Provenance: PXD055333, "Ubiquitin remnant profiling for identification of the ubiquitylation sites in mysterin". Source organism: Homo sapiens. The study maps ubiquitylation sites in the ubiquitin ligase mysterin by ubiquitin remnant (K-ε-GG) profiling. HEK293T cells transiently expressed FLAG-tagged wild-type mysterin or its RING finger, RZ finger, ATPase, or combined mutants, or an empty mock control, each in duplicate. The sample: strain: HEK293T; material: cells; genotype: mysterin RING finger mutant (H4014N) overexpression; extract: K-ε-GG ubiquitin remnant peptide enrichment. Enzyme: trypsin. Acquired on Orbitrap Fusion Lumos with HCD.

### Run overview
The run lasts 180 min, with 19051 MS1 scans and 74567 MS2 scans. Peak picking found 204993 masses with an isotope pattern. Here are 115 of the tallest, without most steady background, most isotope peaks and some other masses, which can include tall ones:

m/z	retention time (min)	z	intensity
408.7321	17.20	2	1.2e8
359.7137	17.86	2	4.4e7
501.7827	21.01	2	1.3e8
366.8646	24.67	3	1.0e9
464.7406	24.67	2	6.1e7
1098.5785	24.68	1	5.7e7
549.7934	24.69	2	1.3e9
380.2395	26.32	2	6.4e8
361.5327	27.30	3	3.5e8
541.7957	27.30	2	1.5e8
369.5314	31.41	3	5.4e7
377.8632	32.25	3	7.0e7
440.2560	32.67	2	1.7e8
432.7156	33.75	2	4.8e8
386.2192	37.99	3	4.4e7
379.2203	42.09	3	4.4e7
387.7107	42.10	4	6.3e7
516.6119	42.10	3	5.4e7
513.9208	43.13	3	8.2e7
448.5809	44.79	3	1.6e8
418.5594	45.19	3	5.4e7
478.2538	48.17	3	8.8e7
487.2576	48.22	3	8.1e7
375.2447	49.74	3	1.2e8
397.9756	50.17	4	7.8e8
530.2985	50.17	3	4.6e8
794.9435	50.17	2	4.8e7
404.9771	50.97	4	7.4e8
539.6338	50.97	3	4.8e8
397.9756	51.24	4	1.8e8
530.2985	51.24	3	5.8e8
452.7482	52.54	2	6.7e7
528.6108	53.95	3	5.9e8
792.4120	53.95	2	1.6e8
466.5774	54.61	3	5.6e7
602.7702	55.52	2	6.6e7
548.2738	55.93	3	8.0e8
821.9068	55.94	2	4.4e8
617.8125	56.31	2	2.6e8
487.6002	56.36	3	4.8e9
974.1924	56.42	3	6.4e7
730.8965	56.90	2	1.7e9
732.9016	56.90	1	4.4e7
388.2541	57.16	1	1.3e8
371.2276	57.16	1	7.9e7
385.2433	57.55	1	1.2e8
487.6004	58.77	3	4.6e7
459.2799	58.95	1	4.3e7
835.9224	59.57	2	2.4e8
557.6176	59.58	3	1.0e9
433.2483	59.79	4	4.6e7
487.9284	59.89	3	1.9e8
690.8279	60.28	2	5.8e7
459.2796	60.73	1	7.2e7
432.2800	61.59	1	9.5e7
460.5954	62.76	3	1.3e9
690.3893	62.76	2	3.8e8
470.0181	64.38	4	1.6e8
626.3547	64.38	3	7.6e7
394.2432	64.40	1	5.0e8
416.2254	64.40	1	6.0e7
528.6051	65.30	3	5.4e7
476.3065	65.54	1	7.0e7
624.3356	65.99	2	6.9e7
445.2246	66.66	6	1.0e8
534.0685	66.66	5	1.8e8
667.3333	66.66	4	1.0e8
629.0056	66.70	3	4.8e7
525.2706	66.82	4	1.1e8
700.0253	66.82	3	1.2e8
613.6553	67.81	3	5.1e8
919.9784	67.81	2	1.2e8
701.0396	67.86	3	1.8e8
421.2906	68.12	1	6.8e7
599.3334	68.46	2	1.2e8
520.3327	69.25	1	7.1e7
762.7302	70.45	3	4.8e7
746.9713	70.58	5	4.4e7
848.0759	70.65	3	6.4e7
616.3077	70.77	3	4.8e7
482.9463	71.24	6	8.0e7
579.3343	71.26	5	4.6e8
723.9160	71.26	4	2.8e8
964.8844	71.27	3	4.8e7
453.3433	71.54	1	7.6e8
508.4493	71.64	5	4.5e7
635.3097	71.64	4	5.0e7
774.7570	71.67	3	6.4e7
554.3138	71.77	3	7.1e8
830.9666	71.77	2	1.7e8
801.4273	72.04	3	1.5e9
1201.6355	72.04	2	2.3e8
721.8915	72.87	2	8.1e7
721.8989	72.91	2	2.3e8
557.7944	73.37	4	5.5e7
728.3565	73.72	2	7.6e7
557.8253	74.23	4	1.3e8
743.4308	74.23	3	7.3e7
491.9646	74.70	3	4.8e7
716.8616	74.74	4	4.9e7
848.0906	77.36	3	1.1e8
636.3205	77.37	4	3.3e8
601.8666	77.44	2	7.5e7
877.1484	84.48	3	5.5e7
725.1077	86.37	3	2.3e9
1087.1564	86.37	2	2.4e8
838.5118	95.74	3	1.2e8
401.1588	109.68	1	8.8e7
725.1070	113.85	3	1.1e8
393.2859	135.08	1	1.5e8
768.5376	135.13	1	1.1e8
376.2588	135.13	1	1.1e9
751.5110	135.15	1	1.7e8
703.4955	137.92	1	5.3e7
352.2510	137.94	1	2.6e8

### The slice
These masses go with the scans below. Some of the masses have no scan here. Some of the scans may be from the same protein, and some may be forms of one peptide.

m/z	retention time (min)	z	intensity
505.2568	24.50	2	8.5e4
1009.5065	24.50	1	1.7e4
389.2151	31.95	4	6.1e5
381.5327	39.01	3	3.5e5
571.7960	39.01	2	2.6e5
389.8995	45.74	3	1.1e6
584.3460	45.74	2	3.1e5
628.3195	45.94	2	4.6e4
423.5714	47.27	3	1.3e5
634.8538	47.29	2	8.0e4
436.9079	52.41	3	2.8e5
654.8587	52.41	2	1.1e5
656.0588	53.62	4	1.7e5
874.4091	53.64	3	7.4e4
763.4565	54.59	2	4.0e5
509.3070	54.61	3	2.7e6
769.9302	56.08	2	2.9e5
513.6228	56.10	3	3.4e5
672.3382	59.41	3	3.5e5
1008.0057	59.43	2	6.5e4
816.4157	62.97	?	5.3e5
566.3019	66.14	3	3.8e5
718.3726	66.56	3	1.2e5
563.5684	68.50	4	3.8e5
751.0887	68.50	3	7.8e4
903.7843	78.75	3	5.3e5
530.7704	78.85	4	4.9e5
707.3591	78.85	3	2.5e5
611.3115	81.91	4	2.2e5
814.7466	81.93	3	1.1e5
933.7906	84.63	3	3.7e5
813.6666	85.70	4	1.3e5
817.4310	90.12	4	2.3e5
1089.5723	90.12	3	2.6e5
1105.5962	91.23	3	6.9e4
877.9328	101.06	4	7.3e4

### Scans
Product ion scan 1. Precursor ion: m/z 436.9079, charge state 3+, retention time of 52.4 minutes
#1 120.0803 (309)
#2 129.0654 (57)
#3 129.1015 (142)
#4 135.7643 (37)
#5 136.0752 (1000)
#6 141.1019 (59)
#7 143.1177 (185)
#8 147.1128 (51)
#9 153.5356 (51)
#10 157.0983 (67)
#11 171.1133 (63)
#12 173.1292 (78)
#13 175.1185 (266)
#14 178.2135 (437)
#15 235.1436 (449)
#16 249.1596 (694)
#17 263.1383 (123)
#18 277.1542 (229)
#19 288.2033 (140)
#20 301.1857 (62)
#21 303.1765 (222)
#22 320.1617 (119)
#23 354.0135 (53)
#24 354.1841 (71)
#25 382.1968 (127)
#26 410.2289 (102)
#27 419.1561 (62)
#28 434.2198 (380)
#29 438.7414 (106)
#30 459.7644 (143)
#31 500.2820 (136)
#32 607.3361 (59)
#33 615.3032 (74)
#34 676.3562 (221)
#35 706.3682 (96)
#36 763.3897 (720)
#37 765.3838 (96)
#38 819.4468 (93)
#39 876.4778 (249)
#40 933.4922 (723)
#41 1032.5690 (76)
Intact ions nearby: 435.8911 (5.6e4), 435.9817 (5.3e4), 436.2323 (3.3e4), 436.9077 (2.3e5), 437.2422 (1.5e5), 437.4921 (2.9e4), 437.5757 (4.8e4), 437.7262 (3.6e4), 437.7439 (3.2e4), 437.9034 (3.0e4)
Top candidate: IYVGLSK(+114.04)MQR [confident, 99%]
Ion assignments: {"VG-28 internal": 129.1015, "Y immonium": 136.0752, "GL-28 internal": 143.1177, "VG internal": 157.0983, "GL internal": 171.1133, "y1": 175.1185, "YV-28 internal": 235.1436, "a2": 249.1596, "YV internal": 263.1383, "b2": 277.1542, "y2": 303.1765, "YVG internal": 320.1617, "y5^2+": 382.1968, "y3": 434.2198, "y6^2+": 438.7414, "GLSK(+114.04) internal": 500.2820, "y4": 676.3562, "y5": 763.3897, "y6": 876.4778, "y7": 933.4922, "y8": 1032.5690}

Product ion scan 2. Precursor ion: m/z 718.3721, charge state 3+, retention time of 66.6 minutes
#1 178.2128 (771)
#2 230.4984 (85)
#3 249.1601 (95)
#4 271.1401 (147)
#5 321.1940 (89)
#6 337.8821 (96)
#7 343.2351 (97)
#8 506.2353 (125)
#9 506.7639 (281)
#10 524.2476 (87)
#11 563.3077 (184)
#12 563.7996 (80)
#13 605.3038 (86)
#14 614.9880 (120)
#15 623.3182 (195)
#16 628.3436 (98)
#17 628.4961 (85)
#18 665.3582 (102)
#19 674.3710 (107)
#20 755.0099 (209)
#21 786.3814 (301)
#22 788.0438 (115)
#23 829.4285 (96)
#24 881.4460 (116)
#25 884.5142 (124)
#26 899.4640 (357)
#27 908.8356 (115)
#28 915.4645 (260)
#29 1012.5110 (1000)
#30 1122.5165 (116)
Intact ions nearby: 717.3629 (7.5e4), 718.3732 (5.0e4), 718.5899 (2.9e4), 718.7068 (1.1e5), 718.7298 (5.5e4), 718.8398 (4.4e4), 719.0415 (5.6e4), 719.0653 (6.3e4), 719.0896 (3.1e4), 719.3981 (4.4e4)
Top candidate: GEHSIVYLK(+114.04)PSYAFGSVGK [probable, 90%]
Ion assignments: {"b5-18": 506.2353, "y10^2+": 506.7639, "b5": 524.2476, "b6-18": 605.3038, "b6": 623.3182, "y7": 665.3582, "b7": 786.3814, "b8-18": 881.4460, "b8": 899.4640, "y9": 915.4645, "y10": 1012.5110}

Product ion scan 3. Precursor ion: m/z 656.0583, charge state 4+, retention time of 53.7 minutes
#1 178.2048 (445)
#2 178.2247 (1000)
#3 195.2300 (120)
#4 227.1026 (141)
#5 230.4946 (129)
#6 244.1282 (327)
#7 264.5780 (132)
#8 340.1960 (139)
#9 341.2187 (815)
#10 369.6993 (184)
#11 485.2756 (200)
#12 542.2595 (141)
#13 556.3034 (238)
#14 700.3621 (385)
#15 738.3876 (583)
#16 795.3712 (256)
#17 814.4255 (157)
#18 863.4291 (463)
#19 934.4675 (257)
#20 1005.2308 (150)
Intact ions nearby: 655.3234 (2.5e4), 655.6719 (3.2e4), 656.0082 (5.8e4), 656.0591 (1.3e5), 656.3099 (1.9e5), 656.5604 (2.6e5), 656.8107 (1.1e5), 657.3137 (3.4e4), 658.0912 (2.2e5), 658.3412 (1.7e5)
Top candidate: VGEVC(+57.02)HITC(+57.02)K(+114.04)PEYAYGSAGSPPK [probable, 90%]
Ion assignments: {"PE internal": 227.1026, "K(+114.04)P internal": 340.1960, "y3": 341.2187, "y5": 485.2756, "y6": 556.3034, "y8": 700.3621, "b7": 795.3712, "y9": 863.4291, "y10": 934.4675}

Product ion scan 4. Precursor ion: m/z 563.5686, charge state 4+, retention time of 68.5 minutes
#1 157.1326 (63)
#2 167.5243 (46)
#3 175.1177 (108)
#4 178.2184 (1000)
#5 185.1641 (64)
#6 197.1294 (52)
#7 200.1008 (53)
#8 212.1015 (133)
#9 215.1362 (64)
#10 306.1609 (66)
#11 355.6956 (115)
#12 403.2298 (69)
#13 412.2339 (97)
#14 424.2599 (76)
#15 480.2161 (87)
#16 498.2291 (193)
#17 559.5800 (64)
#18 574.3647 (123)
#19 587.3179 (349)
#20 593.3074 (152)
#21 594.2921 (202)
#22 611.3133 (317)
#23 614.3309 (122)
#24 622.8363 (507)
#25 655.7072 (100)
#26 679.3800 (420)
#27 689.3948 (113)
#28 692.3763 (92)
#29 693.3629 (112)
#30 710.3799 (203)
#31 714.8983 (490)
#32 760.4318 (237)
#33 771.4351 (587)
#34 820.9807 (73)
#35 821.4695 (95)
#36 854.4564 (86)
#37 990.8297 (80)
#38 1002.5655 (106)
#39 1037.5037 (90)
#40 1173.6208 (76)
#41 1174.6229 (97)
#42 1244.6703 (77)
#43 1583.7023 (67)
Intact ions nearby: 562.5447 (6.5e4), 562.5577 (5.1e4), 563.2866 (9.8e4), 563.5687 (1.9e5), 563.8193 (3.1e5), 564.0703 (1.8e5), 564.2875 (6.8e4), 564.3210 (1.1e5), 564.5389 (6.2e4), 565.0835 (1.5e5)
Top candidate: QASPNIVIALAGNK(+114.04)ADLASKR [confident, 99%]
Ion assignments: {"y1": 175.1177, "b2": 200.1008, "PN internal": 212.1015, "b5-18": 480.2161, "b5": 498.2291, "y5": 574.3647, "y10^2+": 587.3179, "b6-18": 593.3074, "b6-17": 594.2921, "b6": 611.3133, "y11-17^2+": 614.3309, "y11^2+": 622.8363, "y18^3+": 655.7072, "y12^2+": 679.3800, "y6": 689.3948, "b7-18": 692.3763, "b7-17": 693.3629, "b7": 710.3799, "y13^2+": 714.8983, "y7": 760.4318, "y14^2+": 771.4351, "y15^2+": 820.9807, "y8": 1002.5655, "y10": 1173.6208, "y10 M+1": 1174.6229, "y11": 1244.6703}

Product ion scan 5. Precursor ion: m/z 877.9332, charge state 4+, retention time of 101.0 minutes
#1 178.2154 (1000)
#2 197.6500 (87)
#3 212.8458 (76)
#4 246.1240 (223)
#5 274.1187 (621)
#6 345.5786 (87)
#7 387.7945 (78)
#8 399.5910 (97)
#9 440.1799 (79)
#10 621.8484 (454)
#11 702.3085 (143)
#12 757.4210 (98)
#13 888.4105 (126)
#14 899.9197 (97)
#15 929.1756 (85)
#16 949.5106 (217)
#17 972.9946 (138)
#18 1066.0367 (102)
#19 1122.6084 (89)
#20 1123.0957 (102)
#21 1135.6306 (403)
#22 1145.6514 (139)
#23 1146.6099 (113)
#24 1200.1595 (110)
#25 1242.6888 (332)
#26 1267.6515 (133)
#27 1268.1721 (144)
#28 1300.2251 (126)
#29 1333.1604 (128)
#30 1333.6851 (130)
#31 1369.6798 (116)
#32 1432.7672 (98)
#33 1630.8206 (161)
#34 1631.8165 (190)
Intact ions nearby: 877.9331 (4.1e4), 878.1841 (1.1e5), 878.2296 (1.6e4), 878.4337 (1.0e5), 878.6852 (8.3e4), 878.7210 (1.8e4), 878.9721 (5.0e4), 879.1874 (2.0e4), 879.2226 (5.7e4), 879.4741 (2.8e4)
Top candidate: SWIEEQAMGSFLSVAK(+114.04)GSDEPPVFLEIHYK [possible, 60%]
Ion assignments: {"a2": 246.1240, "b2": 274.1187, "y10^2+": 621.8484, "y7": 949.5106, "y9": 1145.6514, "y10": 1242.6888, "y22^2+": 1267.6515, "y23^2+": 1333.1604, "y14": 1630.8206, "y14 M+1": 1631.8165}

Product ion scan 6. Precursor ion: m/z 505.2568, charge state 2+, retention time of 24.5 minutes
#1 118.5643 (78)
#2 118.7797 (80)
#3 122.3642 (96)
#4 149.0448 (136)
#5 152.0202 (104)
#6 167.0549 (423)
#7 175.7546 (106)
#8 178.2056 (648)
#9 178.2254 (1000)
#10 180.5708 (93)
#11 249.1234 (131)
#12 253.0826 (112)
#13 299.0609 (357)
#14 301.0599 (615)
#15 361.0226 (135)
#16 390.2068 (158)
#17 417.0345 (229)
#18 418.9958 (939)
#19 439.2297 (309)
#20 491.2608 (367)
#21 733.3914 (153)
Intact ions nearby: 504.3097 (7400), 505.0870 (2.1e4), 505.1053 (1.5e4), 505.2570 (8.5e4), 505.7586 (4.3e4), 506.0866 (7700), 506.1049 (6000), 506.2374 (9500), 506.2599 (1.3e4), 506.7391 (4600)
Top candidate: EFK(+114.04)TTNR [probable, 85%]
Ion assignments: {"a2": 249.1234, "y3": 390.2068, "y4": 491.2608, "y5": 733.3914}

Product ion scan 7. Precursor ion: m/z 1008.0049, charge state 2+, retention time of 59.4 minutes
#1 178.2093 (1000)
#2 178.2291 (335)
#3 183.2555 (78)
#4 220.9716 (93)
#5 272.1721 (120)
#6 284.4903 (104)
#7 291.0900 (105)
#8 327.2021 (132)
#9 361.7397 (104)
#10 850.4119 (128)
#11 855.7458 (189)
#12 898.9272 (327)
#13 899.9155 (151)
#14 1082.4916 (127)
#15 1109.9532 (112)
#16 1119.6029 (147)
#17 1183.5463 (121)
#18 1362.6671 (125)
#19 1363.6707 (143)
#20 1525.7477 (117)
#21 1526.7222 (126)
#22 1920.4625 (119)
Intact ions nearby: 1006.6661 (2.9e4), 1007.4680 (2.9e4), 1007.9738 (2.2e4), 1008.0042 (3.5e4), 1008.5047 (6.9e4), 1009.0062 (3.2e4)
Top candidate: INVYYNEATGNK(+114.04)YVPR [probable, 90%]
Ion assignments: {"y2": 272.1721, "b3": 327.2021, "y9": 1119.6029, "y11": 1362.6671, "y11 M+1": 1363.6707, "y12": 1525.7477}

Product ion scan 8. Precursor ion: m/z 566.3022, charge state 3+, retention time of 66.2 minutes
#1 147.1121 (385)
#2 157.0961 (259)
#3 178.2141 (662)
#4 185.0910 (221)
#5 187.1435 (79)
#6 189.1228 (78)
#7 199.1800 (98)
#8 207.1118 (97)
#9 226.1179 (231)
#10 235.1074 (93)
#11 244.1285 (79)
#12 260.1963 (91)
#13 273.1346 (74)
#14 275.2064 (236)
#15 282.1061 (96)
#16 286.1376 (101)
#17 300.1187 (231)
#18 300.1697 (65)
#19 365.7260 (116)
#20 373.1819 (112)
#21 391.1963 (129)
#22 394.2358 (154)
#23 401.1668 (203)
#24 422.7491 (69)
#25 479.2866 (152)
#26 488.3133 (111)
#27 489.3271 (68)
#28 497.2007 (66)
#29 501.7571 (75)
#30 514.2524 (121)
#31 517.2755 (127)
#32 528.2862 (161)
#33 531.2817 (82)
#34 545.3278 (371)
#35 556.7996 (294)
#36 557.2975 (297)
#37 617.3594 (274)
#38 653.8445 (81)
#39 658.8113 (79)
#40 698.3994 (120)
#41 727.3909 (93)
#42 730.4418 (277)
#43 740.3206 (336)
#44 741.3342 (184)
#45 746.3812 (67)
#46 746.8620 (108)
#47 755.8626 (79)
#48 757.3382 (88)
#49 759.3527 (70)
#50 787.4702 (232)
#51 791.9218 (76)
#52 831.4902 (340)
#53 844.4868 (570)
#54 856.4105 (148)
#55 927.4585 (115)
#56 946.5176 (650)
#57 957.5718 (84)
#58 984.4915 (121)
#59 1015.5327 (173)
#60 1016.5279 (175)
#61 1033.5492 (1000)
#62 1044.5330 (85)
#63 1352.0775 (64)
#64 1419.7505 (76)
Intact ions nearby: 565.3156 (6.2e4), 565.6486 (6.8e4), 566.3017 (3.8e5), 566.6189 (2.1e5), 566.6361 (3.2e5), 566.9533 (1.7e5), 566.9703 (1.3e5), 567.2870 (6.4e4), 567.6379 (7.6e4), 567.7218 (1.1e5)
Top candidate: DKFSFDLGK(+114.04)GEVIK [confident, 99%]
Ion assignments: {"y1": 147.1121, "b2-18": 226.1179, "b2": 244.1285, "y2": 260.1963, "DLG internal": 286.1376, "b3-18": 373.1819, "b3": 391.1963, "y6^2+": 394.2358, "y7^2+": 422.7491, "y8^2+": 479.2866, "y4": 488.3133, "FSFD internal": 497.2007, "y9-17^2+": 528.2862, "y5": 545.3278, "y11^2+": 653.8445, "y12^2+": 727.3909, "b6": 740.3206, "y6": 787.4702, "y7": 844.4868, "y8": 957.5718}

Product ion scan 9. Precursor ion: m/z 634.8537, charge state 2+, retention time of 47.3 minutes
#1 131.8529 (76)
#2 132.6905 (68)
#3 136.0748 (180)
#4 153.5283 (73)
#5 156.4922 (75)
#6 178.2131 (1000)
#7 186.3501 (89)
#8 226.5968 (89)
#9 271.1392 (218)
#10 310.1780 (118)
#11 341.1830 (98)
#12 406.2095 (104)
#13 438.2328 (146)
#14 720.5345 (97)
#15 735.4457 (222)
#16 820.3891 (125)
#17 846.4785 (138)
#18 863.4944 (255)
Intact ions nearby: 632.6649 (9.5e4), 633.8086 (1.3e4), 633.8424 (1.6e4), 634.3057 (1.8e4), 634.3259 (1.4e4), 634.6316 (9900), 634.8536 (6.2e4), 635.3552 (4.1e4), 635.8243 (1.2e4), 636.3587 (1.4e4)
Top candidate: YK(+114.04)QALLQYK [confident, 99%]
Ion assignments: {"Y immonium": 136.0748, "y2": 310.1780, "b2": 406.2095, "y3": 438.2328, "y6": 735.4457, "y7-17": 846.4785, "y7": 863.4944}

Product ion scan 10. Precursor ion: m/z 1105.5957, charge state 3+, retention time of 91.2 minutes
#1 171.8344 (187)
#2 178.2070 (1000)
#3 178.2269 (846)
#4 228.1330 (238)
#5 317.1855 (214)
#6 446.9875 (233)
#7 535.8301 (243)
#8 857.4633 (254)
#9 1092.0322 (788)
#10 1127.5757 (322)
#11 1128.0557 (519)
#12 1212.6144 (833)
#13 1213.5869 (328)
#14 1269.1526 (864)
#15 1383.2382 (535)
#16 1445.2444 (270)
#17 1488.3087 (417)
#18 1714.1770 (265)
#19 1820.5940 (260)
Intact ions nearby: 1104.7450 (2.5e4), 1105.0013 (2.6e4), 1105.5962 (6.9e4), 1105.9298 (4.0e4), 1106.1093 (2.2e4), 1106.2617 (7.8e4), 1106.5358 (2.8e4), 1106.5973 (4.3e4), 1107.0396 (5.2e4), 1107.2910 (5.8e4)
Top candidate: LNLPINIIGLAPLC(+57.02)ENMPSGK(+114.04)ANKPGDVVR [possible, 45%]; LNLPINIIGLAPLC(+57.02)ENMPSGKANK(+114.04)PGDVVR [unlikely, 15%]
The peaks do not settle the modification site.
Ion assignments for the leading candidate: {"b2": 228.1330, "y19^2+": 1092.0322, "y20^2+": 1127.5757, "y22^2+": 1212.6144, "y23^2+": 1269.1526}

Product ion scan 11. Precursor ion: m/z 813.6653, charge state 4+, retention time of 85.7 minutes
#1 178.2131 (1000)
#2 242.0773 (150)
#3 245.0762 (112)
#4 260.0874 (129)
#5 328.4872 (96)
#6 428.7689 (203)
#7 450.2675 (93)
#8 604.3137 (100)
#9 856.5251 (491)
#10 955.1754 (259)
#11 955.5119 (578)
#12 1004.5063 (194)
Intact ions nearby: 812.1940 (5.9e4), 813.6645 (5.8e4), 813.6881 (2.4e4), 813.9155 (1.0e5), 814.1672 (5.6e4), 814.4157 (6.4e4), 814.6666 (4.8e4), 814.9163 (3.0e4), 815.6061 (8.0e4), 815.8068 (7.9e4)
Top candidate: GSDEPPVFLEIHYK(+114.04)GSPNANEPPLVFVGK [possible, 60%]
Ion assignments: {"b3-18": 242.0773, "b3": 260.0874, "y8^2+": 428.7689, "y4": 450.2675, "y8": 856.5251, "y25^3+": 955.1754, "y25^3+ M+1": 955.5119}

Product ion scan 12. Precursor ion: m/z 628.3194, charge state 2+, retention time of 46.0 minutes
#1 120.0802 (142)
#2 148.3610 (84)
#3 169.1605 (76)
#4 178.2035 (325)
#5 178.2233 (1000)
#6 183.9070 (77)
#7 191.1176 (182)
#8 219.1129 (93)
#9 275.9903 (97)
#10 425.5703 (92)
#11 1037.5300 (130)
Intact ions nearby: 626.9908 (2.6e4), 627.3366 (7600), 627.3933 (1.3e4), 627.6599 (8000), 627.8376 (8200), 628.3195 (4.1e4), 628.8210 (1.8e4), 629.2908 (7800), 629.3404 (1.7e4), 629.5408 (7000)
Top candidate: AFEAVDK(+114.04)AYK [possible, 55%]; AFEAVDKAYK(+114.04) [unlikely, 5%]
The peaks do not settle the modification site.
Ion assignments for the leading candidate: {"F immonium": 120.0802, "a2": 191.1176, "b2": 219.1129, "y8": 1037.5300}

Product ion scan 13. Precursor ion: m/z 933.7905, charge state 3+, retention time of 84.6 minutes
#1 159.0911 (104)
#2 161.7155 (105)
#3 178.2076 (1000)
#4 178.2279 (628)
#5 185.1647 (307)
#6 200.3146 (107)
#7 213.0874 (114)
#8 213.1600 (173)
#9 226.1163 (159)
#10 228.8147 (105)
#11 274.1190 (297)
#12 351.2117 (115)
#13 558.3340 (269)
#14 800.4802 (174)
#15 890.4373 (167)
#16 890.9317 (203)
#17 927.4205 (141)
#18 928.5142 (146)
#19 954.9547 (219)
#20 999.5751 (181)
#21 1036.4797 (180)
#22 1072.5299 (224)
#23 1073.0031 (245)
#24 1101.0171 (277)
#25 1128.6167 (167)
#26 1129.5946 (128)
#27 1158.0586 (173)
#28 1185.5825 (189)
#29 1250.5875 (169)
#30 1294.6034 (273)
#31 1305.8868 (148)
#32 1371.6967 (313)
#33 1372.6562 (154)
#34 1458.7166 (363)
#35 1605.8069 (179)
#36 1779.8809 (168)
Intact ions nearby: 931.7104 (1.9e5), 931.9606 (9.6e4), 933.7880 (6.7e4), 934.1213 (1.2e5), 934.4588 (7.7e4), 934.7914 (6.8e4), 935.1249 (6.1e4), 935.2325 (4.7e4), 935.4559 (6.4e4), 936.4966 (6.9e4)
Top candidate: IVSWLEYESSFSNEEAQK(+114.04)AQALR [confident, 99%]
Ion assignments: {"W immonium": 159.0911, "a2": 185.1647, "b2": 213.1600, "SW internal": 274.1190, "y5": 558.3340, "y6": 800.4802, "y15^2+": 890.4373, "y15^2+ M+1": 890.9317, "y7": 928.5142, "y16^2+": 954.9547, "y8": 999.5751, "y17^2+": 1036.4797, "y18^2+": 1101.0171, "y9": 1128.6167, "y20^2+": 1250.5875, "y11": 1371.6967, "y12": 1458.7166, "y13": 1605.8069, "y15": 1779.8809}

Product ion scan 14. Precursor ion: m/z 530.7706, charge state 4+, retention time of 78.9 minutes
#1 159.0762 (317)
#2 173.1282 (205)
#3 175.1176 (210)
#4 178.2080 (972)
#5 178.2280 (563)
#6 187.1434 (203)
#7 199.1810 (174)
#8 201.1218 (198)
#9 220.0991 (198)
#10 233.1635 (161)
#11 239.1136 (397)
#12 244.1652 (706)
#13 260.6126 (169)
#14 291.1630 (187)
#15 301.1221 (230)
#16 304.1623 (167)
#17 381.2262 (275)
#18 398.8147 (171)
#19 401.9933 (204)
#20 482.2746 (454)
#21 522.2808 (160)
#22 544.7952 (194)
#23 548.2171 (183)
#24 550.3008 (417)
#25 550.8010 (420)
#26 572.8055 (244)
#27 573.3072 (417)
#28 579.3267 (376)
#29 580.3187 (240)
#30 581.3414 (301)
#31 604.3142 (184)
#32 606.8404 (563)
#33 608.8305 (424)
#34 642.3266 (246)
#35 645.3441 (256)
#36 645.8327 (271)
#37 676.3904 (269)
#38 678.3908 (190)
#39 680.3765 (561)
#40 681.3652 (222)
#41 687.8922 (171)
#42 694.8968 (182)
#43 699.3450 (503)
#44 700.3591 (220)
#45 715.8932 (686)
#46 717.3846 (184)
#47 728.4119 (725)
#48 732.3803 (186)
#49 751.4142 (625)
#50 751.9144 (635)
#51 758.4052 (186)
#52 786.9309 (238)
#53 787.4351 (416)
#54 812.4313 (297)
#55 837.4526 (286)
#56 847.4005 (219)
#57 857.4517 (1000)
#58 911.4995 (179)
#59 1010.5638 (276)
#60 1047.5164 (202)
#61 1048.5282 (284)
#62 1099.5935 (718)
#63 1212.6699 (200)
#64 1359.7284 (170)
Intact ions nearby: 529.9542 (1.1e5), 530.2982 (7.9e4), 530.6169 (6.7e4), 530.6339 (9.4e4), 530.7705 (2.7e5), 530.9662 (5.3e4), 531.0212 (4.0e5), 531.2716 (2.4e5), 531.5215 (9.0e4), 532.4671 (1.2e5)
Top candidate: SAGAC(+57.02)TAAAFLK(+114.04)EFVTHPK [confident, 99%]
Ion assignments: {"b2": 159.0762, "y2": 244.1652, "y3": 381.2262, "y4": 482.2746, "b6": 548.2171, "y8^2+": 550.3008, "y8^2+ M+1": 550.8010, "y5": 581.3414, "y9^2+": 606.8404, "y10^2+": 680.3765, "y11^2+": 715.8932, "y6": 728.4119, "y12^2+": 751.4142, "y12^2+ M+1": 751.9144, "y13^2+": 786.9309, "y13^2+ M+1": 787.4351, "y14^2+": 837.4526, "y7": 857.4517, "y8": 1099.5935, "y9": 1212.6699, "y10": 1359.7284}

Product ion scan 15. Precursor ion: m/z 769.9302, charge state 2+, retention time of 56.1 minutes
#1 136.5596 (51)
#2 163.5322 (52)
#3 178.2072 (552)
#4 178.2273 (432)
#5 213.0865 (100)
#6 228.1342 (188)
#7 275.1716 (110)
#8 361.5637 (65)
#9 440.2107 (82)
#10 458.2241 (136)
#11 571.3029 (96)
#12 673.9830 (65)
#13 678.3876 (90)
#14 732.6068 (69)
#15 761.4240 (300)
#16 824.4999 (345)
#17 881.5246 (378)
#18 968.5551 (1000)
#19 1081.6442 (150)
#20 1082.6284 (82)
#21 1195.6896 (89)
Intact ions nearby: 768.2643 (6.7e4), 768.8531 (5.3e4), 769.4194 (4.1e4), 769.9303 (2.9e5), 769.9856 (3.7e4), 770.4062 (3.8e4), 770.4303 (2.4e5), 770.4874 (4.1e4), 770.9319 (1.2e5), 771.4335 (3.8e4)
Top candidate: ETLNISGPPLK(+114.04)AGK [probable, 90%]
Ion assignments: {"b2-18": 213.0865, "LN internal": 228.1342, "y3": 275.1716, "b4-18": 440.2107, "b4": 458.2241, "b5": 571.3029, "p-17^2+": 761.4240, "y7": 824.4999, "y8": 881.5246, "y9": 968.5551, "y10": 1081.6442, "y11": 1195.6896}

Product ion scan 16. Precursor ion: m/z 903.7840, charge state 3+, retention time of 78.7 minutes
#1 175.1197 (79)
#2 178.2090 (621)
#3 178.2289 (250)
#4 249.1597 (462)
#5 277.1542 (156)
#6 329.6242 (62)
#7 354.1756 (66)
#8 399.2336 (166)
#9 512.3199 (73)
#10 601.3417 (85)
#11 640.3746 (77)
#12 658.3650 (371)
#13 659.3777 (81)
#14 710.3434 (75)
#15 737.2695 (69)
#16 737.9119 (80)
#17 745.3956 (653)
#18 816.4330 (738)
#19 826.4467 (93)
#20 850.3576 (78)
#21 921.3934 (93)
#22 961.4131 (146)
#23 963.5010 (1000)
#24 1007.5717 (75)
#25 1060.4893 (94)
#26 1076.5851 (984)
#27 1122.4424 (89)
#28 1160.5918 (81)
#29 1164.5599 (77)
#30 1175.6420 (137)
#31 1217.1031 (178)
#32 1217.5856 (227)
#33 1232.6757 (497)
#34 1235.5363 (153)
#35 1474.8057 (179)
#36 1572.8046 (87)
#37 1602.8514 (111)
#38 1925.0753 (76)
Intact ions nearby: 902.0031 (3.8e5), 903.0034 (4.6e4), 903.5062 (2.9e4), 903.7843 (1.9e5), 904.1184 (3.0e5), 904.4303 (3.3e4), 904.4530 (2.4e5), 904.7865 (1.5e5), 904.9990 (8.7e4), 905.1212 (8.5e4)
Top candidate: LYGSGDQEAWQK(+114.04)GVLFASGQNLAR [confident, 99%]
Ion assignments: {"y1": 175.1197, "a2": 249.1597, "b2": 277.1542, "K(+114.04)GV internal": 399.2336, "K(+114.04)GVL internal": 512.3199, "y5": 601.3417, "y6": 658.3650, "y13^2+": 737.9119, "y7": 745.3956, "y8": 816.4330, "b8": 850.3576, "b9": 921.3934, "y9": 963.5010, "y10": 1076.5851, "y11": 1175.6420, "y22^2+": 1217.1031, "y12": 1232.6757, "b11": 1235.5363, "y13": 1474.8057}

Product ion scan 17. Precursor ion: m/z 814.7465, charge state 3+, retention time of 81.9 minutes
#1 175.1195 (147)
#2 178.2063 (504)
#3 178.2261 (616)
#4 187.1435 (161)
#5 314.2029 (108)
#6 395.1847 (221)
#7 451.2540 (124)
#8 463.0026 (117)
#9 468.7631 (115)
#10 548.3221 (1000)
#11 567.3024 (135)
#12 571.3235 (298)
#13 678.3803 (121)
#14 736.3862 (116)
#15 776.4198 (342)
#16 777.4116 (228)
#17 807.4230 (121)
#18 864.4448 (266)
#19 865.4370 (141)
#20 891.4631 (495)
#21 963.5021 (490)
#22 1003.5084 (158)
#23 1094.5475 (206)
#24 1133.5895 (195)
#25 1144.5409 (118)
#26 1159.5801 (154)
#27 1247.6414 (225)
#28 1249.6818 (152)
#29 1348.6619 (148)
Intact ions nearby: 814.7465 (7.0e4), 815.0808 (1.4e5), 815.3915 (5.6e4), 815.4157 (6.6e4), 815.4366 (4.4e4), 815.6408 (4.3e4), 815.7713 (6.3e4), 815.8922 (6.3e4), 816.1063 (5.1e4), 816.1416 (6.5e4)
Top candidate: WAHLDIAGVMTNK(+114.04)DEVPYLR [confident, 99%]
Ion assignments: {"y1": 175.1195, "b3": 395.1847, "y4": 548.3221, "y8^2+": 567.3024, "b6": 736.3862, "y6": 776.4198, "b7": 807.4230, "b8": 864.4448, "y7": 891.4631, "b9": 963.5021, "b10": 1094.5475, "y8": 1133.5895, "y9": 1247.6414, "y10": 1348.6619}

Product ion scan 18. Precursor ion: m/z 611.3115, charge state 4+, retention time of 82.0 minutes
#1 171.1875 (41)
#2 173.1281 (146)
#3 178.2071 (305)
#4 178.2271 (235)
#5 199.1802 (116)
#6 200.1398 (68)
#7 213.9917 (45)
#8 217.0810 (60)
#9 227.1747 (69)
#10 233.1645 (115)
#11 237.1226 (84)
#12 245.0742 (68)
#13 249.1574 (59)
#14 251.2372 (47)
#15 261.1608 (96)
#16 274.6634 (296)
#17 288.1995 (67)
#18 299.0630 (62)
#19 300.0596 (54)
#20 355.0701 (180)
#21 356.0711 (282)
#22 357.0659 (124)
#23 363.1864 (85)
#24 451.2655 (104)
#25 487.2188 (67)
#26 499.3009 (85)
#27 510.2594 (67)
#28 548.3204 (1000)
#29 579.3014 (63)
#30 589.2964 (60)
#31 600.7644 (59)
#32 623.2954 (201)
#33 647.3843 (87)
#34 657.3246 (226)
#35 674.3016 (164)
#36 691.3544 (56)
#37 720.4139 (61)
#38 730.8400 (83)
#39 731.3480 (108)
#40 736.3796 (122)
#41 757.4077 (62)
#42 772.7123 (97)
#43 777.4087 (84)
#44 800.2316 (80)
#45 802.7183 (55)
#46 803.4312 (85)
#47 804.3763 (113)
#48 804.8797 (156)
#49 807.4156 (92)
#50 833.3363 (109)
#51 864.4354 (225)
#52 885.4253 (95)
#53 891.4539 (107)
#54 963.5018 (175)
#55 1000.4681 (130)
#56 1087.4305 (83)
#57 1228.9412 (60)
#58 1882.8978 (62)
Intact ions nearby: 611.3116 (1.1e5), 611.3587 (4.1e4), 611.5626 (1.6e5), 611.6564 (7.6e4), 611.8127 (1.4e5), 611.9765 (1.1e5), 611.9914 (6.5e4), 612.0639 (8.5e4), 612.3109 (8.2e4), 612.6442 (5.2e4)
Same neutral mass as scan 17, in a different charge state and at about the same time. Recurring here: that scan's b6, b7, b8, b9, y4 and y7.
Top candidate: WAHLDIAGVMTNK(+114.04)DEVPYLR [confident, 99%]
Ion assignments: {"y4^2+": 274.6634, "y2": 288.1995, "y3": 451.2655, "y4": 548.3204, "b11-18^2+": 589.2964, "b5": 623.2954, "y5": 647.3843, "y11-18^2+": 731.3480, "b6": 736.3796, "b7": 807.4156, "b8": 864.4354, "y7": 891.4539, "b9": 963.5018}

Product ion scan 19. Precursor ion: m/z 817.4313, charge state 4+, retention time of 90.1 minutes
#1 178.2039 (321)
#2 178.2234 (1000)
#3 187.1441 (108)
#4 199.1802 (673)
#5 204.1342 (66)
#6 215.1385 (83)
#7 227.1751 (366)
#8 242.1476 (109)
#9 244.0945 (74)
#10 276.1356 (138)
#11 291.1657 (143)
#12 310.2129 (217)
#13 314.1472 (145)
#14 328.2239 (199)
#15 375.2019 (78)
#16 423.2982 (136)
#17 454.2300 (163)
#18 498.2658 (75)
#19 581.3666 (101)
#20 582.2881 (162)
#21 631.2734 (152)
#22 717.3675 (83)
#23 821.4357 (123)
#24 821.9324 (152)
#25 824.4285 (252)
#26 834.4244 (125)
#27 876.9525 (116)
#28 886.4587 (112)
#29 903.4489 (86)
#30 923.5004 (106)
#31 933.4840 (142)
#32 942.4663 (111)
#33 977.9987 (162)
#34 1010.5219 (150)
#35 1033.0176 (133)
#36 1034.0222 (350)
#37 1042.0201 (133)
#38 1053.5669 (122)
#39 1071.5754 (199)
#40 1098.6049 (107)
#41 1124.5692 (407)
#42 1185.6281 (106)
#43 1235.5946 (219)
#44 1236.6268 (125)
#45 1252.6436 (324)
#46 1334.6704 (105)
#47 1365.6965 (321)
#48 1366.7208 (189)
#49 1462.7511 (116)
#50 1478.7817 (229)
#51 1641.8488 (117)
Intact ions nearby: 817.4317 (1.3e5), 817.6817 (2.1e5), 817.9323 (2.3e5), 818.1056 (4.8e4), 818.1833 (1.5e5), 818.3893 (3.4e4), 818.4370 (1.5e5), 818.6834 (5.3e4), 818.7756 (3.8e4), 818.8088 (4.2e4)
Top candidate: IITITGTQDQIQNAQYLLQNSVK(+114.04)QYSGK [confident, 99%]
Ion assignments: {"IT-28 internal": 187.1441, "a2": 199.1802, "y2": 204.1342, "IT internal": 215.1385, "b2": 227.1751, "QI internal": 242.1476, "QD internal": 244.0945, "y3": 291.1657, "b3-18": 310.2129, "QNA internal": 314.1472, "b3": 328.2239, "b4-18": 423.2982, "y4": 454.2300, "b6-18": 581.3666, "y5": 582.2881, "y13^2+": 821.4357, "y13^2+ M+1": 821.9324, "y6": 824.4285, "y14-17^2+": 876.9525, "y7": 923.5004, "y16^2+": 977.9987, "y8": 1010.5219, "y17-18^2+": 1033.0176, "y17^2+": 1042.0201, "b10-18": 1053.5669, "b10": 1071.5754, "y9": 1124.5692, "y10-17": 1235.5946, "y10": 1252.6436, "y22^2+": 1334.6704, "y11": 1365.6965, "y12": 1478.7817, "y13": 1641.8488}

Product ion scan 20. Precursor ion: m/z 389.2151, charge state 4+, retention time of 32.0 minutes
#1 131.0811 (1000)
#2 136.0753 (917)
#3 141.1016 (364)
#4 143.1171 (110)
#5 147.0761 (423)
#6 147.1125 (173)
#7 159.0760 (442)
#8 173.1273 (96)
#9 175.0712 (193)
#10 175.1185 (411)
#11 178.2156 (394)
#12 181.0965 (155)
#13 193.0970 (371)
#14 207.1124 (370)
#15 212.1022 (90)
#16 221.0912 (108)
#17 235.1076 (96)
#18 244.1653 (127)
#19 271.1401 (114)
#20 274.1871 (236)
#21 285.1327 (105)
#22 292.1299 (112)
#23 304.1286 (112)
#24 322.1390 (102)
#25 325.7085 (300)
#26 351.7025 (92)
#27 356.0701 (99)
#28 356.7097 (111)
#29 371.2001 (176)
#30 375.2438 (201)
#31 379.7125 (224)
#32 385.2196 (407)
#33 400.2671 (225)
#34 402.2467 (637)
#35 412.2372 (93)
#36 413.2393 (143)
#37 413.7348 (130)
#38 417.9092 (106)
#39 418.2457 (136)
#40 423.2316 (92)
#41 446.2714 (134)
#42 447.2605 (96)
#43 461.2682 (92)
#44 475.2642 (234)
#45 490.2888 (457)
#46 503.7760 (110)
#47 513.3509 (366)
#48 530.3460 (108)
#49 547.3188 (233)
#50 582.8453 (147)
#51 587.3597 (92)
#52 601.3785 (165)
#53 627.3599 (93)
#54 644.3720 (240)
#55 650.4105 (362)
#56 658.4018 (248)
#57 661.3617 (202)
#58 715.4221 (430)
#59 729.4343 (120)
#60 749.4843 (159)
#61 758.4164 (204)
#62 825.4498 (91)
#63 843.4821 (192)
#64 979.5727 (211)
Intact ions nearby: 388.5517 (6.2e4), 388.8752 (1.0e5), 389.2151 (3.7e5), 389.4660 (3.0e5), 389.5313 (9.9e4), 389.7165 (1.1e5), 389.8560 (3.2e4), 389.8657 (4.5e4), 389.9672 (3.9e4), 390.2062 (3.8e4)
Top candidate: SASSK(+114.04)TEVHIRPK [confident, 99%]
Ion assignments: {"a2": 131.0811, "y1": 147.1125, "b2": 159.0760, "y2": 244.1653, "y5^2+": 325.7085, "y6^2+": 375.2438, "y3": 400.2671, "y8^2+": 490.2888, "y4": 513.3509, "y5": 650.4105, "y6": 749.4843, "y8": 979.5727}

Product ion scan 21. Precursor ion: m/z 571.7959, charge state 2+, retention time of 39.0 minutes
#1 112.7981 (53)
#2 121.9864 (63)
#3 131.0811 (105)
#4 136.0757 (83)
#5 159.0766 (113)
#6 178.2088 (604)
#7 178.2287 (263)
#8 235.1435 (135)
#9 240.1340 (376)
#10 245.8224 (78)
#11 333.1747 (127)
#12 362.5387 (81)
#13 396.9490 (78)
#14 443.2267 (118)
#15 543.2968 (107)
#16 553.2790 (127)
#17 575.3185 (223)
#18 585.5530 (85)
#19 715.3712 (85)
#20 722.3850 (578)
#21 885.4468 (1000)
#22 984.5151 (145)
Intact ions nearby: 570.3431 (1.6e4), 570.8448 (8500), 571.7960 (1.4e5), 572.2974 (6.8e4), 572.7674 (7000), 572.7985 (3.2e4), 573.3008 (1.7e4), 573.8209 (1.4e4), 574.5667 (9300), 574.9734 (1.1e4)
Top candidate: GTVYFK(+114.04)EGK [probable, 95%]
Ion assignments: {"a2": 131.0811, "Y immonium": 136.0757, "b2": 159.0766, "b3-18": 240.1340, "y3": 333.1747, "y6^2+": 443.2267, "YFK(+114.04) internal": 553.2790, "y4": 575.3185, "y5": 722.3850, "y6": 885.4468, "y7": 984.5151}

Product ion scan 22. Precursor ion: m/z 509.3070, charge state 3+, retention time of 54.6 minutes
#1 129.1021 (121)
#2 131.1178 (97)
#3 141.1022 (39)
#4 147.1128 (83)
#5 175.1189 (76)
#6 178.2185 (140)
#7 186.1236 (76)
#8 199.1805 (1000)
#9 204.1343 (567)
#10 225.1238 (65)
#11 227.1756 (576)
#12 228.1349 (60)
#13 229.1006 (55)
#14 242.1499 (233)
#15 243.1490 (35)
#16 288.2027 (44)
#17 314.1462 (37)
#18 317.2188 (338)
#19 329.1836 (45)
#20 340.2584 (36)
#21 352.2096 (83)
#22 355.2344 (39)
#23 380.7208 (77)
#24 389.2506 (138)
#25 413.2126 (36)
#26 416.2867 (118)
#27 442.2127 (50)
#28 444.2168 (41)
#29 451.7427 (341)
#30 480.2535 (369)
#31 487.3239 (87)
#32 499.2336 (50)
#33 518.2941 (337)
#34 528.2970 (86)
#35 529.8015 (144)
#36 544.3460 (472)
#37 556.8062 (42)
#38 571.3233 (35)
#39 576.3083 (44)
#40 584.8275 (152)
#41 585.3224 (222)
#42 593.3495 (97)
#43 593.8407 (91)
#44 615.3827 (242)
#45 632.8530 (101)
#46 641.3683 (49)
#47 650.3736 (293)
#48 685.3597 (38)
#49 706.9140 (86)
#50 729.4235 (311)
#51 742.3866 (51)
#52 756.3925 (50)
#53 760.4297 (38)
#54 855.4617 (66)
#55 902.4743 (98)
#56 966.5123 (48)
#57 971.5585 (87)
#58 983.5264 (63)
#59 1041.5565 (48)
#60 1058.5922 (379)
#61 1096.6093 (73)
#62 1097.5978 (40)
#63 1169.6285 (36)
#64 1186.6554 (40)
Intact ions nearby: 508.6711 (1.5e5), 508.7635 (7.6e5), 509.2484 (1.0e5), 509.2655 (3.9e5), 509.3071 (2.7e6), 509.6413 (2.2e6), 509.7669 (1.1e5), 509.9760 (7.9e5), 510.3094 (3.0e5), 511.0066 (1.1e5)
Top candidate: ILLQSK(+114.04)NAGAVIGK [confident, 99%]
Ion assignments: {"y1-18": 129.1021, "y1": 147.1128, "y2-18": 186.1236, "a2": 199.1805, "y2": 204.1343, "b2": 227.1756, "GAV internal": 228.1349, "LQ internal": 242.1499, "NAGA internal": 314.1462, "y3": 317.2188, "LQS internal": 329.1836, "b3": 340.2584, "LLQ internal": 355.2344, "y4": 416.2867, "SK(+114.04)N internal": 444.2168, "y5": 487.3239, "y10^2+": 529.8015, "y6": 544.3460, "LQSK(+114.04) internal": 571.3233, "y11-18^2+": 584.8275, "y11-17^2+": 585.3224, "y7": 615.3827, "y12-18^2+": 641.3683, "y12^2+": 650.3736, "y13^2+": 706.9140, "y8": 729.4235, "y9": 971.5585, "y10": 1058.5922, "y11-17": 1169.6285, "y11": 1186.6554}

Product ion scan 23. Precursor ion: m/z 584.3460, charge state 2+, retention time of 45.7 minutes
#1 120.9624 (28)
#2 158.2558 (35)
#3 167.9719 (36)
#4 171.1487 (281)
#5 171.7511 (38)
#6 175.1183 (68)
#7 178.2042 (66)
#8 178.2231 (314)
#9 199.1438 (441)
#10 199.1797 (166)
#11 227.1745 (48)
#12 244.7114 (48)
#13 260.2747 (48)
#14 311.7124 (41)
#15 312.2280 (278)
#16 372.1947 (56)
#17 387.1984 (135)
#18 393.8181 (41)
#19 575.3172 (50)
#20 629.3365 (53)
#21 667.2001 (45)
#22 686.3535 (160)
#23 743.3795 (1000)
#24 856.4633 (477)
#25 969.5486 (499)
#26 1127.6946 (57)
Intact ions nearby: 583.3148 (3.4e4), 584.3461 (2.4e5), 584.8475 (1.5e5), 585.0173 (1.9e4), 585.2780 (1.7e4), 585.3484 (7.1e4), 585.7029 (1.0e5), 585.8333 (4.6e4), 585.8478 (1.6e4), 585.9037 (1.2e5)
Top candidate: VVLIGGK(+114.04)PDR [confident, 99%]
Ion assignments: {"a2": 171.1487, "y1": 175.1183, "b2": 199.1438, "LI-28 internal": 199.1797, "LI internal": 227.1745, "b3": 312.2280, "y6^2+": 372.1947, "y3": 387.1984, "y4": 629.3365, "y5": 686.3535, "y6": 743.3795, "y7": 856.4633, "y8": 969.5486}

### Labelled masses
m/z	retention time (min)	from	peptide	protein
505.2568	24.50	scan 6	EFK(+114.04)TTNR	SMARCA5
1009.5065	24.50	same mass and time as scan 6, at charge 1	EFK(+114.04)TTNR	SMARCA5
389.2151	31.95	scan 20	SASSK(+114.04)TEVHIRPK	LAP3
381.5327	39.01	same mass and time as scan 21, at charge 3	GTVYFK(+114.04)EGK	FKBP4
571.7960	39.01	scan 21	GTVYFK(+114.04)EGK	FKBP4
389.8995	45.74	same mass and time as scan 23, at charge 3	VVLIGGK(+114.04)PDR	HNRNPK
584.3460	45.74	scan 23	VVLIGGK(+114.04)PDR	HNRNPK
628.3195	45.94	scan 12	AFEAVDK(+114.04)AYK (uncertain)	DNAJC8, if the peptide is right
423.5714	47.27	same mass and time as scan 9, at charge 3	YK(+114.04)QALLQYK	FKBP4
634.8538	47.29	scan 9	YK(+114.04)QALLQYK	FKBP4
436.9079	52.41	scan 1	IYVGLSK(+114.04)MQR	SMARCA5
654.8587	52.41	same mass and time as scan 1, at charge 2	IYVGLSK(+114.04)MQR	SMARCA5
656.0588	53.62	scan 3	VGEVC(+57.02)HITC(+57.02)K(+114.04)PEYAYGSAGSPPK	FKBP4
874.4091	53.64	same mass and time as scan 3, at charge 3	VGEVC(+57.02)HITC(+57.02)K(+114.04)PEYAYGSAGSPPK	FKBP4
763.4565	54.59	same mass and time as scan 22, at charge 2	ILLQSK(+114.04)NAGAVIGK	HNRNPK
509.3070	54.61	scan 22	ILLQSK(+114.04)NAGAVIGK	HNRNPK
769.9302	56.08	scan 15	ETLNISGPPLK(+114.04)AGK	LAP3
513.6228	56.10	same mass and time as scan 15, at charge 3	ETLNISGPPLK(+114.04)AGK	LAP3
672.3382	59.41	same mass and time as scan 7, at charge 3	INVYYNEATGNK(+114.04)YVPR	TUBB2B
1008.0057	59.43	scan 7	INVYYNEATGNK(+114.04)YVPR	TUBB2B
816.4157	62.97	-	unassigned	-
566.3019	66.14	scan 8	DKFSFDLGK(+114.04)GEVIK	FKBP4
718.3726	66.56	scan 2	GEHSIVYLK(+114.04)PSYAFGSVGK	FKBP4
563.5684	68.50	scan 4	QASPNIVIALAGNK(+114.04)ADLASKR	RAB5C
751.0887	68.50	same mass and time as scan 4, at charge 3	QASPNIVIALAGNK(+114.04)ADLASKR	RAB5C
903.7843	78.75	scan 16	LYGSGDQEAWQK(+114.04)GVLFASGQNLAR	LAP3
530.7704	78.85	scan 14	SAGAC(+57.02)TAAAFLK(+114.04)EFVTHPK	LAP3
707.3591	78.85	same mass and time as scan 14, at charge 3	SAGAC(+57.02)TAAAFLK(+114.04)EFVTHPK	LAP3
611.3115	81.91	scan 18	WAHLDIAGVMTNK(+114.04)DEVPYLR	LAP3
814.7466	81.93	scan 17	WAHLDIAGVMTNK(+114.04)DEVPYLR	LAP3
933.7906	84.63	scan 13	IVSWLEYESSFSNEEAQK(+114.04)AQALR	FKBP4
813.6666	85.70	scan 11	GSDEPPVFLEIHYK(+114.04)GSPNANEPPLVFVGK (uncertain)	LAP3, if the peptide is right
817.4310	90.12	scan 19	IITITGTQDQIQNAQYLLQNSVK(+114.04)QYSGK	HNRNPK
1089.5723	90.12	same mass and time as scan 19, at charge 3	IITITGTQDQIQNAQYLLQNSVK(+114.04)QYSGK	HNRNPK
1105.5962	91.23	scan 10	LNLPINIIGLAPLC(+57.02)ENMPSGK(+114.04)ANKPGDVVR (only a guess)	LAP3, if the peptide is right
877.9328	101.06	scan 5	SWIEEQAMGSFLSVAK(+114.04)GSDEPPVFLEIHYK (uncertain)	LAP3, if the peptide is right

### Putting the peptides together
- Scans 1 and 6: 2 peptides of SWI/SNF-related matrix-associated actin-dependent regulator of chromatin subfamily A member 5 (SMARCA5, O60264). These scans cover residues 326-332 and 412-421 of its 1052 residues.
- Scans 2, 3, 8, 9, 13 and 21: 6 peptides of Peptidyl-prolyl cis-trans isomerase FKBP4 (FKBP4, Q02790). These scans cover residues 75-88, 99-121, 214-232, 277-294 and 296-318 of its 459 residues.
- Scans 14, 15, 16, 17, 18 and 20: 5 peptides of Cytosol aminopeptidase (LAP3, P28838). These scans cover residues 69-82, 177-200, 225-237 and 458-496 of its 519 residues. Scans 5, 10 and 11 may belong here too.
- Scans 19, 22 and 23: 3 peptides of Heterogeneous nuclear ribonucleoprotein K (HNRNPK, P61978). These scans cover residues 47-60, 192-201 and 434-461 of its 463 residues.